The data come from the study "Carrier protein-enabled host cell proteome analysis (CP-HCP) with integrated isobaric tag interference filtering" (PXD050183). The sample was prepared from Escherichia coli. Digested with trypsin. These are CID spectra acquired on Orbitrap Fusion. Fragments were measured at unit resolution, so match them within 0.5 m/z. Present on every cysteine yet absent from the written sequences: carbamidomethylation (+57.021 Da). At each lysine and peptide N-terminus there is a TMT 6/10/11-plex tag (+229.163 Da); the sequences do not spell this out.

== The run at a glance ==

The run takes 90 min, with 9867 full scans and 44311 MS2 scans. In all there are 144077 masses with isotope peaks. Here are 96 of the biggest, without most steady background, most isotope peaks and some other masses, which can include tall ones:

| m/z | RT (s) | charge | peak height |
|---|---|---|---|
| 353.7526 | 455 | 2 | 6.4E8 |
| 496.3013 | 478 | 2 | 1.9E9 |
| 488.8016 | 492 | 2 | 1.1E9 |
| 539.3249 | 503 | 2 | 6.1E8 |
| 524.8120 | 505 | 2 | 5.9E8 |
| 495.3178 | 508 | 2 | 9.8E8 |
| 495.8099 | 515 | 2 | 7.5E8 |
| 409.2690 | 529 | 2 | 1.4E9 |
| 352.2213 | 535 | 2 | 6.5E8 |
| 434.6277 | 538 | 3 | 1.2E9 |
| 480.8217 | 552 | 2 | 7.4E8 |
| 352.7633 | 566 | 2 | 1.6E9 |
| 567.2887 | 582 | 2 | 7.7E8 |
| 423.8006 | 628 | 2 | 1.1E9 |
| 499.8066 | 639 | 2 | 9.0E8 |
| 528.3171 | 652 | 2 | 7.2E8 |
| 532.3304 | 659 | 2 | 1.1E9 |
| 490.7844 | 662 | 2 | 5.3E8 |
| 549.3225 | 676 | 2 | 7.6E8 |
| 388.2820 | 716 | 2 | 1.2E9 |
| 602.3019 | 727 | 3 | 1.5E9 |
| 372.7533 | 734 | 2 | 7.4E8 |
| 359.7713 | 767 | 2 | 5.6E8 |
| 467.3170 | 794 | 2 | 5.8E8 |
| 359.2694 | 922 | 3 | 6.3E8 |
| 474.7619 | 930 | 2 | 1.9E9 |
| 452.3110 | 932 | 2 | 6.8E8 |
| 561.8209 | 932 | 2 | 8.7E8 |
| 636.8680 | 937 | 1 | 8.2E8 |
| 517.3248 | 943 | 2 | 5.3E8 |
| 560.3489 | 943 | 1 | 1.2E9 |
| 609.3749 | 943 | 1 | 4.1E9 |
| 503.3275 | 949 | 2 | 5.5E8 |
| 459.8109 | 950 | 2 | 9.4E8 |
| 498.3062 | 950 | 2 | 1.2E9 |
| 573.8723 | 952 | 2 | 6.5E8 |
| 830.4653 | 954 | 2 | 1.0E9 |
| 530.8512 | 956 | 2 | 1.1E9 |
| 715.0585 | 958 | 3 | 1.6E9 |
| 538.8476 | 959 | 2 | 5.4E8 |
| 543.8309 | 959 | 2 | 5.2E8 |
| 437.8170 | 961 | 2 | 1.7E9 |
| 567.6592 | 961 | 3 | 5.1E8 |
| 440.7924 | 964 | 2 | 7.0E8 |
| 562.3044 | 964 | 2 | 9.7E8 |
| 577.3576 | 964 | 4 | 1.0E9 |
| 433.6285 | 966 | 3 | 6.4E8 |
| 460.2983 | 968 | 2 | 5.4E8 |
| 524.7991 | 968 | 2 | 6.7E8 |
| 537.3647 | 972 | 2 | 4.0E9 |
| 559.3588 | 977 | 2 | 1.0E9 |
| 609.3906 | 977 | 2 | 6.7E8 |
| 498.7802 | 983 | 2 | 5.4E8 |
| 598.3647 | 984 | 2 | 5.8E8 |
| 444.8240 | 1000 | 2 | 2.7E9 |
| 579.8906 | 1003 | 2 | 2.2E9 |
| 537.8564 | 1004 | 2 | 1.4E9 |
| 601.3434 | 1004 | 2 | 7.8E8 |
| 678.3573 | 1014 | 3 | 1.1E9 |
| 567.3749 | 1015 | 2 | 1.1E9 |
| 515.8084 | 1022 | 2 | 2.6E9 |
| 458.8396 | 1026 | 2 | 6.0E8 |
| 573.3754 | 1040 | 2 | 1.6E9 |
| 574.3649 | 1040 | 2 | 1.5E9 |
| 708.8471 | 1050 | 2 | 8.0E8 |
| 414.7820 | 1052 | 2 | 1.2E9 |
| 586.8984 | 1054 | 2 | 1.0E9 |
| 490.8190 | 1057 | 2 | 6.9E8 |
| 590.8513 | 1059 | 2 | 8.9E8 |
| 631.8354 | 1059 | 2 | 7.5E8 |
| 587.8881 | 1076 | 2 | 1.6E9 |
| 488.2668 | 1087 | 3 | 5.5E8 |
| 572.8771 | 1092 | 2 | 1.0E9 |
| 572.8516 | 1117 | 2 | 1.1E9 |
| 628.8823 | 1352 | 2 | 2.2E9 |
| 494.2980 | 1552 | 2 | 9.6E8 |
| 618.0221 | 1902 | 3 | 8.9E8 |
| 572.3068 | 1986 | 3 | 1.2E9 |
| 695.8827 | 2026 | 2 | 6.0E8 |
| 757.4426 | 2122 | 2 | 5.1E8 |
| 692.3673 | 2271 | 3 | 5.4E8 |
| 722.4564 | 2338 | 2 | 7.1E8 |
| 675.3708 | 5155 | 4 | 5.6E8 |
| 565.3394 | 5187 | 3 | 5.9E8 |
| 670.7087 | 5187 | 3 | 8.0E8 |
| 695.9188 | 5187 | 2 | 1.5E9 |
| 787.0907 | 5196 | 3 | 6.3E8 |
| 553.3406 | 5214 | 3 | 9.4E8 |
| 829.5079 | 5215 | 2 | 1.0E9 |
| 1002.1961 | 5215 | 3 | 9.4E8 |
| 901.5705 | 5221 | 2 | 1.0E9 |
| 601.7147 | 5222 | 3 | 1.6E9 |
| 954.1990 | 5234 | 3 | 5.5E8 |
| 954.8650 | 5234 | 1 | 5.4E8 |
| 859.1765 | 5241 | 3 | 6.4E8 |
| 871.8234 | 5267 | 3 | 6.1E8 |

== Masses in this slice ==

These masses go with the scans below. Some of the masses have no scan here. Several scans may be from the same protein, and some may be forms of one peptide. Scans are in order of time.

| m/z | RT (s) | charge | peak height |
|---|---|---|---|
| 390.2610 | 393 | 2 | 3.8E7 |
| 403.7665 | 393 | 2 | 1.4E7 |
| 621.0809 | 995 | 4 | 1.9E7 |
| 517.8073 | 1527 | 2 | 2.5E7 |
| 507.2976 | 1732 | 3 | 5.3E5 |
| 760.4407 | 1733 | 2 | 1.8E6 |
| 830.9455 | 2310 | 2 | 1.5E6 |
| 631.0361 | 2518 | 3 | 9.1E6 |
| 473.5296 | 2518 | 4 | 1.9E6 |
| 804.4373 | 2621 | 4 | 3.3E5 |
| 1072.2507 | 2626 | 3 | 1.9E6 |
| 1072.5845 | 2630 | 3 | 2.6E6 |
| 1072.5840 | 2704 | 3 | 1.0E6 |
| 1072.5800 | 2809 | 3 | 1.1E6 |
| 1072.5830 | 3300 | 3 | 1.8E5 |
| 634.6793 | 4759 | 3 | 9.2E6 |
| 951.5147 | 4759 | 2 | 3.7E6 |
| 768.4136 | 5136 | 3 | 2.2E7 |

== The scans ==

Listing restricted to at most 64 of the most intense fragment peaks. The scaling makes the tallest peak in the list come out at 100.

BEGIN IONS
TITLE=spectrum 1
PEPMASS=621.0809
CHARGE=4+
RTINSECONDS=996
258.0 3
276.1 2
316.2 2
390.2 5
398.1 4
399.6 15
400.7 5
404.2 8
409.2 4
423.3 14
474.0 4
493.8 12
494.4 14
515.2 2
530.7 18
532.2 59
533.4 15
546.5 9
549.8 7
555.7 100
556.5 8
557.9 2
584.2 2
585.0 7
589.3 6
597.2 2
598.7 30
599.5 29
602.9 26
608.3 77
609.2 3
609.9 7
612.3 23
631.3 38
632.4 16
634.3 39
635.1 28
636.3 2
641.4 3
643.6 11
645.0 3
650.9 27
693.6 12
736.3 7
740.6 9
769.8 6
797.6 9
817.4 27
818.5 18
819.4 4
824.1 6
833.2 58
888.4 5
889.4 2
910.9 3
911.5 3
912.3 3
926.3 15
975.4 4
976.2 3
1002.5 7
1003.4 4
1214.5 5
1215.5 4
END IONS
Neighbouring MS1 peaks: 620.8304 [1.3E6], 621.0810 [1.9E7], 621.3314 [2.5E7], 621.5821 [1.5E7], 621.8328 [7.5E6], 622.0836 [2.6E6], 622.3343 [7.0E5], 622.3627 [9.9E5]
Matched peaks:
276.1 → y2 +TR
404.2 → y3 +Q
532.2 → y4 +Q
631.3 → y5 +V
316.2 → y5^2+
817.4 → y6 +W
409.2 → y6^2+
888.4 → y7 +A
1002.5 → y8 +N
1214.5 → y10 +PD
608.3 → y10^2+
643.6 → y11^2+ +A
589.3 → b3 +DED
530.7 → b5^2+ +KL
634.3 → b7^2+ +HA
740.6 → b9^2+ +PD
797.6 → b10^2+ +N
833.2 → b11^2+ +A
555.7 → b11^3+
926.3 → b12^2+ +W
975.4 → b13^2+ +V
650.9 → b13^3+
693.6 → b14^3+ +Q
515.2 → y4-NH3
598.7 → b6^2+ or y10-H2O^2+
632.4 → y5 M+1
818.5 → y6 M+1
889.4 → y7 M+1
1003.4 → y8 M+1
1215.5 → y10 M+1
Peptide call: DEDKLHAPDNAWVQQTR
Estimated probability: 0.99
Source protein: Glucans biosynthesis protein G (mdoG, P67556)

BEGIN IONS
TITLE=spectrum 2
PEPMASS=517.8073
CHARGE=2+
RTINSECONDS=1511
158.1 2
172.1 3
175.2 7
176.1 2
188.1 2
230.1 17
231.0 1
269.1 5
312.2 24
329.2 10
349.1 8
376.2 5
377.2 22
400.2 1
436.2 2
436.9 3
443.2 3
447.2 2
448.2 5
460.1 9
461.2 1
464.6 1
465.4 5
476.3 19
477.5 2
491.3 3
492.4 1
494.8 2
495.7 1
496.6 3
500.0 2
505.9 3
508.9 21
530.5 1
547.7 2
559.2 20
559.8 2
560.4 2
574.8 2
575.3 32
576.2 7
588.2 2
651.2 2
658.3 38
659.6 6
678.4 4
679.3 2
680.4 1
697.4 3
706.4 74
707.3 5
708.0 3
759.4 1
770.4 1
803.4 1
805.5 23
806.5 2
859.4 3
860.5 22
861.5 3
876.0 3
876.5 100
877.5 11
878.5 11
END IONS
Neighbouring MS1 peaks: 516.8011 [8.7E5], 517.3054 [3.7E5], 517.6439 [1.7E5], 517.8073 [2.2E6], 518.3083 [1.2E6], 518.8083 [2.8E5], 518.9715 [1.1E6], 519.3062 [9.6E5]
Matched peaks:
175.2 → y1 +R
329.2 → y3 +PG
460.1 → y4 +M
559.2 → y5 +V
658.3 → y6 +V
377.2 → b1 +F
476.3 → b2 +V
575.3 → b3 +V
706.4 → b4 +M
803.4 → b5 +P
860.5 → b6 +G
158.1 → y1-NH3
312.2 → y3-NH3
443.2 → y4-NH3
349.1 → a1
448.2 → a2
678.4 → a4
508.9 → parent-H2O^2+
461.2 → y4 M+1
477.5 → b2 M+1
576.2 → b3 M+1
707.3 → b4 M+1
861.5 → b6 M+1
Peptide call: FVVMPGR
Estimated probability: 0.99
Source protein: Glucans biosynthesis protein G (mdoG, P67556)

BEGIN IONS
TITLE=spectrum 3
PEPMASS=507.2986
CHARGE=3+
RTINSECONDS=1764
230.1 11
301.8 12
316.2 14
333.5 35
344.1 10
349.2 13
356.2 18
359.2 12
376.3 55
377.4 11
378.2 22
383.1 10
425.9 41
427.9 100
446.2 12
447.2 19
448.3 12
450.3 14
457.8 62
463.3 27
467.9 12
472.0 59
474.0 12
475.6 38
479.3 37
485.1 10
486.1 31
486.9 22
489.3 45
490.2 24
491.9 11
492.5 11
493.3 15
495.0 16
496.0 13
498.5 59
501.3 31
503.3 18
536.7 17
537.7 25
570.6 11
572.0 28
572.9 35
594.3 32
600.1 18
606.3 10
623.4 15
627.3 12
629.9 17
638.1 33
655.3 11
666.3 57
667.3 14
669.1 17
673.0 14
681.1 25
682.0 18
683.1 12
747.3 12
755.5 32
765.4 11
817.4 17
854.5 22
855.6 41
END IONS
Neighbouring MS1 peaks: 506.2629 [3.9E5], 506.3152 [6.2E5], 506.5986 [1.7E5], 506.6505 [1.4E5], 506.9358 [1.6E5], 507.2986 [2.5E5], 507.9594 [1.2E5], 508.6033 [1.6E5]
Matched peaks:
446.2 → y4
503.3 → y5 +G
666.3 → y6 +Y
765.4 → y7 +V
447.2 → y8^2+ +Q
475.6 → y9^2+ +G
570.6 → b4
627.3 → b5 +G
755.5 → b6 +Q
378.2 → b6^2+
854.5 → b7 +V
427.9 → b7^2+
594.3 → b10^2+ +YGL
638.1 → b11^2+ +S
316.2 → y3-NH3
333.5 → y6^2+ or y3
501.3 → parent-H2O^3+
667.3 → y6 M+1
Peptide call: VIGAGQVYGLSAR
Estimated probability: 0.99
Source protein: Glucans biosynthesis protein G (mdoG, P67556)

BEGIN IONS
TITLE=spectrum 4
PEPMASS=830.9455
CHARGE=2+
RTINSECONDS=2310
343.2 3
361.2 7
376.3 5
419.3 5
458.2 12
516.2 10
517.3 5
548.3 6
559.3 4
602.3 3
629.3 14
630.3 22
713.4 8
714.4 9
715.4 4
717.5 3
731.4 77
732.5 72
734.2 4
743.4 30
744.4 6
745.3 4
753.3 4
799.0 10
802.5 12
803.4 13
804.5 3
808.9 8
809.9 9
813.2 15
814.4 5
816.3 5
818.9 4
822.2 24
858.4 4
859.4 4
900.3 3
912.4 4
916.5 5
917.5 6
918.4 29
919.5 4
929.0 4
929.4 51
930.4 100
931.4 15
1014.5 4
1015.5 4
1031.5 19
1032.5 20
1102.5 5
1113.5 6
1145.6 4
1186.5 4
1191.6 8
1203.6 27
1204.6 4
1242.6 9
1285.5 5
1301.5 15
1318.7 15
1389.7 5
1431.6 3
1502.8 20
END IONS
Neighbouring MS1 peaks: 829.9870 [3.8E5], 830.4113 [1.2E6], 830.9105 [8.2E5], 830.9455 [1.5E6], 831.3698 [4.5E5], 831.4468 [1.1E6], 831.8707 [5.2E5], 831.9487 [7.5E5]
Matched peaks:
419.3 → y3 +FPR
548.3 → y4 +E
734.2 → y6 +GE
918.4 → y8 +PS
1031.5 → y9 +L
516.2 → y9^2+
1102.5 → y10 +A
1203.6 → y11 +T
1318.7 → y12 +D
343.2 → b1 +I
458.2 → b2 +D
559.3 → b3 +T
630.3 → b4 +A
743.4 → b5 +L
1113.5 → b9
1242.6 → b10 +E
1389.7 → b11 +F
900.3 → y8-H2O
1014.5 → y9-NH3
1186.5 → y11-NH3
1301.5 → y12-NH3
822.2 → parent-H2O^2+
744.4 → b5 M+1
919.5 → y8 M+1
1204.6 → y11 M+1
Peptide call: IDTALPSGEEFPR
Estimated probability: 0.99
Source protein: Glucans biosynthesis protein G (mdoG, P67556)

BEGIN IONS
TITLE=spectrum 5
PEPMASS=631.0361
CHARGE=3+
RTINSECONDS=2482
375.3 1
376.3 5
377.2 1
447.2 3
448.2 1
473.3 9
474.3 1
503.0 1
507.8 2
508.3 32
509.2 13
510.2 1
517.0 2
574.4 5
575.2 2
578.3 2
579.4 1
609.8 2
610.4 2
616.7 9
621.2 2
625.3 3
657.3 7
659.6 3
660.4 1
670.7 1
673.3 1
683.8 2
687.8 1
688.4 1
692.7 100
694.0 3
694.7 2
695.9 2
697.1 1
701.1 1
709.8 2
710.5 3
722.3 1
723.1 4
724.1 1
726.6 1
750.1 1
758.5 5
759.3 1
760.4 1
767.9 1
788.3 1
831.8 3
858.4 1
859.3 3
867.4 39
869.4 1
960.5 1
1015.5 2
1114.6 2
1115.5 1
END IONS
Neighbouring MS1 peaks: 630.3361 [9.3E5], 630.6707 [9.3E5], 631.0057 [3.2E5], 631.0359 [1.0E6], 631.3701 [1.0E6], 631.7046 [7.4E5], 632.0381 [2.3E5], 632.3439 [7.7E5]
Matched peaks:
376.3 → y1 +K
473.3 → y2 +P
574.4 → y3 +T
1114.6 → y8
692.7 → y10^2+ +LR
508.3 → b2 +YD
758.5 → b11^2+
507.8 → b7-H2O^2+
625.3 → parent-H2O^3+
377.2 → y1 M+1
474.3 → y2 M+1
575.2 → y3 M+1
1115.5 → y8 M+1
Peptide call: YDLRPSAWVTPK
Estimated probability: 0.99
Source protein: Glucans biosynthesis protein G (mdoG, P67556)

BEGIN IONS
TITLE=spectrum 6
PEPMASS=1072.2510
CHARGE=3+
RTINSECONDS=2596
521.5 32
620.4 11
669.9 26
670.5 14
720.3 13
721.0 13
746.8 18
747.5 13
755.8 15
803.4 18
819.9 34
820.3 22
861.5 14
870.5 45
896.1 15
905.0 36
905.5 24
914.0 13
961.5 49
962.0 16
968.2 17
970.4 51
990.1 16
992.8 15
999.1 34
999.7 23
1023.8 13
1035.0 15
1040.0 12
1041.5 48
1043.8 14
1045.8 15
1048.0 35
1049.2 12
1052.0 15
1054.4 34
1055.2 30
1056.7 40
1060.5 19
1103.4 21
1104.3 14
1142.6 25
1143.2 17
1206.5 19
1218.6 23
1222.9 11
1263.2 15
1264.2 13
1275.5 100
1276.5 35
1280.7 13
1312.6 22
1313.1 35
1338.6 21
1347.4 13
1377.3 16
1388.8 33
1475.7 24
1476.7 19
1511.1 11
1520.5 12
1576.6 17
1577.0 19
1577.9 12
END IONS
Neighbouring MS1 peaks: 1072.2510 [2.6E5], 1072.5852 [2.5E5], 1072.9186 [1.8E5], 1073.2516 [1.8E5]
Matched peaks:
803.4 → y7
1103.4 → y10 +NGE
1218.6 → y11 +D
1275.5 → y12 +G
1388.8 → y13 +I
1475.7 → y14 +S
1041.5 → b5
521.5 → b5^2+
1142.6 → b6 +T
620.4 → b7^2+ +P
1338.6 → b8 +V
669.9 → b8^2+
755.8 → b10^2+ +TA
819.9 → b11^2+ +Q
870.5 → b12^2+ +T
914.0 → b13^2+ +S
970.4 → b14^2+ +I
999.1 → b15^2+ +G
1056.7 → b16^2+ +D
1206.5 → b19^2+ +NGE
1263.2 → b20^2+ +I
1313.1 → b21^2+ +V
1377.3 → b22^2+ +E
905.0 → b13-H2O^2+
990.1 → b15-H2O^2+
1104.3 → y10 M+1
1276.5 → y12 M+1
1476.7 → y14 M+1
Peptide call: KLPEDTPVTAQTSIGDNGEIVESTVR
Estimated probability: 0.99
Source protein: Glucans biosynthesis protein G (mdoG, P67556)

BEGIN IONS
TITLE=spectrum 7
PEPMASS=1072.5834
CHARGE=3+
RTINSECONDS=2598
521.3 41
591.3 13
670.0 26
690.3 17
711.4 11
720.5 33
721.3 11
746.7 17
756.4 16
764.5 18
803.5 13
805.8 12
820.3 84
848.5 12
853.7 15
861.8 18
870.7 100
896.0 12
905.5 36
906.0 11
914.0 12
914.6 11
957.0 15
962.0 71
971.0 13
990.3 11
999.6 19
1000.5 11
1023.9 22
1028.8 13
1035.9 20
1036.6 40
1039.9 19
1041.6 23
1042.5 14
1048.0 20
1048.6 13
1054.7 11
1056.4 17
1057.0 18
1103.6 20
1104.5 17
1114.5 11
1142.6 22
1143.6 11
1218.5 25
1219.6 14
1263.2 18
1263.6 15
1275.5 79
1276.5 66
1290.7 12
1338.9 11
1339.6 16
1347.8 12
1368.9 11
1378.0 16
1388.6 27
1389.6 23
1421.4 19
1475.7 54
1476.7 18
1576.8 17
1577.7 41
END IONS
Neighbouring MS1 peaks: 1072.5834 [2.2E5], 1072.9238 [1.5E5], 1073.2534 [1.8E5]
Matched peaks:
591.3 → y5
690.3 → y6 +V
803.5 → y7 +I
1103.6 → y10 +NGE
1218.5 → y11 +D
1275.5 → y12 +G
1388.6 → y13 +I
1475.7 → y14 +S
1576.8 → y15 +T
1036.6 → y20^2+
1041.6 → b5
521.3 → b5^2+
1142.6 → b6 +T
1338.9 → b8 +PV
670.0 → b8^2+
720.5 → b9^2+ +T
820.3 → b11^2+ +AQ
870.7 → b12^2+ +T
914.0 → b13^2+ +S
971.0 → b14^2+ +I
1057.0 → b16^2+ +GD
1263.2 → b20^2+
905.5 → b13-H2O^2+ or b13-NH3^2+
962.0 → b14-H2O^2+ or b14-NH3^2+
1042.5 → b5 M+1
1104.5 → y10 M+1
1143.6 → b6 M+1
1219.6 → y11 M+1
1276.5 → y12 M+1
1389.6 → y13 M+1
1476.7 → y14 M+1
Peptide call: KLPEDTPVTAQTSIGDNGEIVESTVR with an M+1 precursor
Estimated probability: 0.35
Alternatives: KLPEDTPVTAQTSIGDN[Deamidated]GEIVESTVR (0.25); KLPEDTPVTAQ[Deamidated]TSIGDNGEIVESTVR (0.20); none of these (0.20)
Source protein: Glucans biosynthesis protein G (mdoG, P67556), if the peptide is right

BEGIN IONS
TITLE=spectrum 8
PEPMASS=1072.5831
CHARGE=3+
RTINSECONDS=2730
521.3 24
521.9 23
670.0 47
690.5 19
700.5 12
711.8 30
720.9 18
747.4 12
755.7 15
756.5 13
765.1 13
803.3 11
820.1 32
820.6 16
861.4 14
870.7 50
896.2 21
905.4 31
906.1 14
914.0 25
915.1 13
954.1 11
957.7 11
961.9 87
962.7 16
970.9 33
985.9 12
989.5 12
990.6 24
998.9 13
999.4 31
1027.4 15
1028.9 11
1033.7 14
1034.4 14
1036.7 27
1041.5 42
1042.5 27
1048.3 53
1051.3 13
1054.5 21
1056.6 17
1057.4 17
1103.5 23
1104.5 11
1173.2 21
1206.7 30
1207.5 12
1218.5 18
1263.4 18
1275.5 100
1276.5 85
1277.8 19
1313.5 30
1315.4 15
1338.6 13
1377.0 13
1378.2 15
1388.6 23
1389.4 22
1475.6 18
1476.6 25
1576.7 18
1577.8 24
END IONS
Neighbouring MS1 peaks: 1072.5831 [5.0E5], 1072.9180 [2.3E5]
Matched peaks:
690.5 → y6
803.3 → y7 +I
989.5 → y9 +GE
1103.5 → y10 +N
1218.5 → y11 +D
1275.5 → y12 +G
1388.6 → y13 +I
1475.6 → y14 +S
1576.7 → y15 +T
700.5 → b2 +KL
1041.5 → b5 +PED
521.3 → b5^2+
1338.6 → b8 +TPV
670.0 → b8^2+
820.1 → b11^2+ +TAQ
870.7 → b12^2+ +T
914.0 → b13^2+ +S
970.9 → b14^2+ +I
999.4 → b15^2+ +G
1056.6 → b16^2+ +D
1206.7 → b19^2+ +NGE
1263.4 → b20^2+ +I
1042.5 → b5 M+1
1104.5 → y10 M+1
1276.5 → y12 M+1
1389.4 → y13 M+1
Peptide call: KLPEDTPVTAQTSIGDNGEIVESTVR with an M+1 precursor
Estimated probability: 0.85
Alternatives: none of these (0.15)
Source protein: Glucans biosynthesis protein G (mdoG, P67556)

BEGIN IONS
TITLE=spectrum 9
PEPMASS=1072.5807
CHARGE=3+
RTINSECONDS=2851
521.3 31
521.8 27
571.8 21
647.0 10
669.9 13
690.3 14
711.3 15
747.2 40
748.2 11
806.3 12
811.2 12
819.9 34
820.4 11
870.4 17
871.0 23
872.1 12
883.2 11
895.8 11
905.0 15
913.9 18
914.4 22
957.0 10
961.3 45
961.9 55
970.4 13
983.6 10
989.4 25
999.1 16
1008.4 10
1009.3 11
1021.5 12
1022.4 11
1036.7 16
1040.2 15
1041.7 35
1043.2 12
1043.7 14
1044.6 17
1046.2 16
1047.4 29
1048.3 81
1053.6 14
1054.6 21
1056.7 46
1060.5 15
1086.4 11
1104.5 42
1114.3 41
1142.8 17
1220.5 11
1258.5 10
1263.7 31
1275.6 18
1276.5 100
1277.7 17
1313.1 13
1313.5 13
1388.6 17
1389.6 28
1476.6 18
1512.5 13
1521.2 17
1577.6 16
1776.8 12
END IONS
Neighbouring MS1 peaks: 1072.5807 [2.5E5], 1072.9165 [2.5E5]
Compared with scan 6, the neutral mass is about 0.99 Da heavier. Shared peaks include that scan's b8^2+, b11^2+, b12^2+, b13^2+, b14^2+, b15^2+, b16^2+ and b21^2+.
Matched peaks:
690.3 → y6
989.4 → y9 +GEI
1104.5 → y10 +N[Deamidated]
1276.5 → y12 +GD
1389.6 → y13 +I
1476.6 → y14 +S
1577.6 → y15 +T
1776.8 → y17 +AQ
1041.7 → b5
521.3 → b5^2+
571.8 → b6^2+ +T
669.9 → b8^2+ +PV
819.9 → b11^2+ +TAQ
870.4 → b12^2+ +T
913.9 → b13^2+ +S
970.4 → b14^2+ +I
999.1 → b15^2+ +G
1056.7 → b16^2+ +D
1114.3 → b17^2+ +N[Deamidated]
1142.8 → b18^2+ +G
1263.7 → b20^2+ +EI
1313.5 → b21^2+ +V
1521.2 → b25^2+
905.0 → b13-H2O^2+
1512.5 → b25-H2O^2+
1258.5 → y12-H2O or y24^2+
1277.7 → y12 M+1
Peptide call: KLPEDTPVTAQTSIGDN[Deamidated]GEIVESTVR
Estimated probability: 0.99
Source protein: Glucans biosynthesis protein G (mdoG, P67556)

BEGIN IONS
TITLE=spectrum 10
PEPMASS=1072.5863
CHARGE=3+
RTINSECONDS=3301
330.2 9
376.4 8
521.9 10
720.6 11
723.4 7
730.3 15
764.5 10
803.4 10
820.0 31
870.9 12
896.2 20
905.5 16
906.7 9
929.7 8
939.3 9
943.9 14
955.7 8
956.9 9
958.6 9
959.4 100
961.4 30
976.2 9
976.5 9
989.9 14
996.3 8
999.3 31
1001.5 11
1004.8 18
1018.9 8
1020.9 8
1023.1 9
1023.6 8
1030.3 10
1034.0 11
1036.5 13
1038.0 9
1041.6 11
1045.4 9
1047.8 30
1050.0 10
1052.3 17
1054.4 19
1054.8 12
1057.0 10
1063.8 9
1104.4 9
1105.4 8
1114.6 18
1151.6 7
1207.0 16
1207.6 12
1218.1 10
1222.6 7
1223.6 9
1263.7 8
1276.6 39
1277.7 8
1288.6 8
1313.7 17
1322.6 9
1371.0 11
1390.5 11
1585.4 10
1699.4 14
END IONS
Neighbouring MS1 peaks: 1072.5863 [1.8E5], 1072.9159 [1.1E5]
The same precursor as scan 9, but 8 min later. Recurring here: that scan's b5, b11^2+, b12^2+, b15^2+, b16^2+, b20^2+, y10 and y12.
Matched peaks:
803.4 → y7
1104.4 → y10 +N[Deamidated]GE
1276.6 → y12 +GD
939.3 → y18^2+
1038.0 → y20^2+ +PV
1041.6 → b5
720.6 → b9^2+
820.0 → b11^2+ +AQ
870.9 → b12^2+ +T
999.3 → b15^2+ +SIG
1057.0 → b16^2+ +D
1207.0 → b19^2+ +N[Deamidated]GE
1263.7 → b20^2+ +I
1023.6 → b5-H2O
1222.6 → b7-NH3
1047.8 → b16-H2O^2+
1114.6 → b17^2+ or a6
1105.4 → y10 M+1
1277.7 → y12 M+1
Peptide call: KLPEDTPVTAQTSIGDN[Deamidated]GEIVESTVR
Estimated probability: 0.90
Source protein: Glucans biosynthesis protein G (mdoG, P67556)

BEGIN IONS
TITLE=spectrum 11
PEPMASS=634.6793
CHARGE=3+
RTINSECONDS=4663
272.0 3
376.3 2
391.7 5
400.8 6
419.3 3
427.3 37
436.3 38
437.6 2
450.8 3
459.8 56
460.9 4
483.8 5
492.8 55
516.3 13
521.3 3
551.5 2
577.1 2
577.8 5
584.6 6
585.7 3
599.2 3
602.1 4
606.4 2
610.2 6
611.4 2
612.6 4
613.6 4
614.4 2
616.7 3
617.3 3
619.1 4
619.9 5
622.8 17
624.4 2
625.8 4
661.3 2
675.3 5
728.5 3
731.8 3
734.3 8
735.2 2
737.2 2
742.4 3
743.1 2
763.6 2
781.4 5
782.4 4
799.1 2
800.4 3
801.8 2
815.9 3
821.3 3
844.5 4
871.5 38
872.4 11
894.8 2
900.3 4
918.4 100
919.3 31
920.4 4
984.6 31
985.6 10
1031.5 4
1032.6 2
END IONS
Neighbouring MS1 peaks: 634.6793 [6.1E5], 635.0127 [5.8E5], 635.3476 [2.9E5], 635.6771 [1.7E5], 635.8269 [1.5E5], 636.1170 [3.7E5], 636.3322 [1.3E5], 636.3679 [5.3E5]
Relative to scan 4, the neutral mass is about 241.14 Da heavier. The peaks in common include that scan's y3, y6, y8, y9 and y9^2+. Moved by the same mass: that scan's b3 to 800.4 (b6 here), b4 to 871.5 (b7 here), b5 to 984.6 (b8 here).
Matched peaks:
419.3 → y3 +FPR
734.3 → y6 +GEE
821.3 → y7 +S
918.4 → y8 +P
459.8 → y8^2+
1031.5 → y9 +L
516.3 → y9^2+
800.4 → b6
871.5 → b7 +A
436.3 → b7^2+
984.6 → b8 +L
492.8 → b8^2+
815.9 → b14^2+
735.2 → y6 M+1
872.4 → b7 M+1
919.3 → y8 M+1
985.6 → b8 M+1
1032.6 → y9 M+1
Peptide call: GLAIDTALPSGEEFPR
Estimated probability: 0.99
Source protein: Glucans biosynthesis protein G (mdoG, P67556)

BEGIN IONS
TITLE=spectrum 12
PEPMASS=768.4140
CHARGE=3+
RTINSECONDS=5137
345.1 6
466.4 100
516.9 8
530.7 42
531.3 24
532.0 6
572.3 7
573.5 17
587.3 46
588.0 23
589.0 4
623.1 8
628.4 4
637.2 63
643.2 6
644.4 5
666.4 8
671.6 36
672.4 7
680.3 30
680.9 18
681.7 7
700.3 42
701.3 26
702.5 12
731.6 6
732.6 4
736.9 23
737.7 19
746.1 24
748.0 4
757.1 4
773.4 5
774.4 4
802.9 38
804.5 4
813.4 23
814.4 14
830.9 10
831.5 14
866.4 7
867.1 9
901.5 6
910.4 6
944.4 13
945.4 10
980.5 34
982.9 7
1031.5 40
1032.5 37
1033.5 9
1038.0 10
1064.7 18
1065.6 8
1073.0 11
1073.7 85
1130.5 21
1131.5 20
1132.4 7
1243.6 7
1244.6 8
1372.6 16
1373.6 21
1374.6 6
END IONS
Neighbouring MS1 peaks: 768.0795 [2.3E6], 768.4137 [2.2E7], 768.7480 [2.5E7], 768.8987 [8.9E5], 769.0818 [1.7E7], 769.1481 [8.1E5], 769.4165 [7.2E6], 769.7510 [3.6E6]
Matched peaks:
572.3 → y4
643.2 → y5 +A
700.3 → y6 +G
813.4 → y7 +L
944.4 → y8 +M
1031.5 → y9 +S
1130.5 → y10 +V
1243.6 → y11 +I
1372.6 → y12 +E
980.5 → y15^2+ +KND
345.1 → b1 +D
466.4 → b4^2+ +KND
530.7 → b5^2+ +E
587.3 → b6^2+ +I
637.2 → b7^2+ +V
680.3 → b8^2+ +S
746.1 → b9^2+ +M
802.9 → b10^2+ +L
830.9 → b11^2+ +G
866.4 → b12^2+ +A
671.6 → b8-H2O^2+
736.9 → b9-H2O^2+
814.4 → y7 M+1
945.4 → y8 M+1
Peptide call: DKNDEIVSMLGASYFR
Estimated probability: 0.99
Source protein: Glucans biosynthesis protein G (mdoG, P67556)

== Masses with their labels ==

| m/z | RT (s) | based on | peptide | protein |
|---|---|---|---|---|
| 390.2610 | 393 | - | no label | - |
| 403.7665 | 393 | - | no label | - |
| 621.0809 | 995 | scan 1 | DEDKLHAPDNAWVQQTR | mdoG |
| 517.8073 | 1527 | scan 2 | FVVMPGR | mdoG |
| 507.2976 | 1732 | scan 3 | VIGAGQVYGLSAR | mdoG |
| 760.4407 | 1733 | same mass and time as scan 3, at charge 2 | VIGAGQVYGLSAR | mdoG |
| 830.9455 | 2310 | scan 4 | IDTALPSGEEFPR | mdoG |
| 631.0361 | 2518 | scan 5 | YDLRPSAWVTPK | mdoG |
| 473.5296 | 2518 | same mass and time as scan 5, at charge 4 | YDLRPSAWVTPK | mdoG |
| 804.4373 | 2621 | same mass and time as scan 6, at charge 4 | KLPEDTPVTAQTSIGDNGEIVESTVR | mdoG |
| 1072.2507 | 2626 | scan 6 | KLPEDTPVTAQTSIGDNGEIVESTVR | mdoG |
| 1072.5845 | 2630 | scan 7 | KLPEDTPVTAQTSIGDNGEIVESTVR with an M+1 precursor (only a guess) | mdoG, if the peptide is right |
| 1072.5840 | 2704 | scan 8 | KLPEDTPVTAQTSIGDNGEIVESTVR with an M+1 precursor | mdoG |
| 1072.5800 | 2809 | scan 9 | KLPEDTPVTAQTSIGDN[Deamidated]GEIVESTVR | mdoG |
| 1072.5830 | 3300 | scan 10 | KLPEDTPVTAQTSIGDN[Deamidated]GEIVESTVR | mdoG |
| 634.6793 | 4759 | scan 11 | GLAIDTALPSGEEFPR | mdoG |
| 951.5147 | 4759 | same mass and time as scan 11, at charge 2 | GLAIDTALPSGEEFPR | mdoG |
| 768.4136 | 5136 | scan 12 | DKNDEIVSMLGASYFR | mdoG |

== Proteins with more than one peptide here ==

- Scans 1, 2, 3, 4, 5, 6, 8, 9, 10, 11 and 12: 8 peptides of Glucans biosynthesis protein G (mdoG, P67556). These scans cover residues 143-187, 220-226, 329-340, 390-406 and 438-463 of its 511 residues. Scan 7 may belong here too.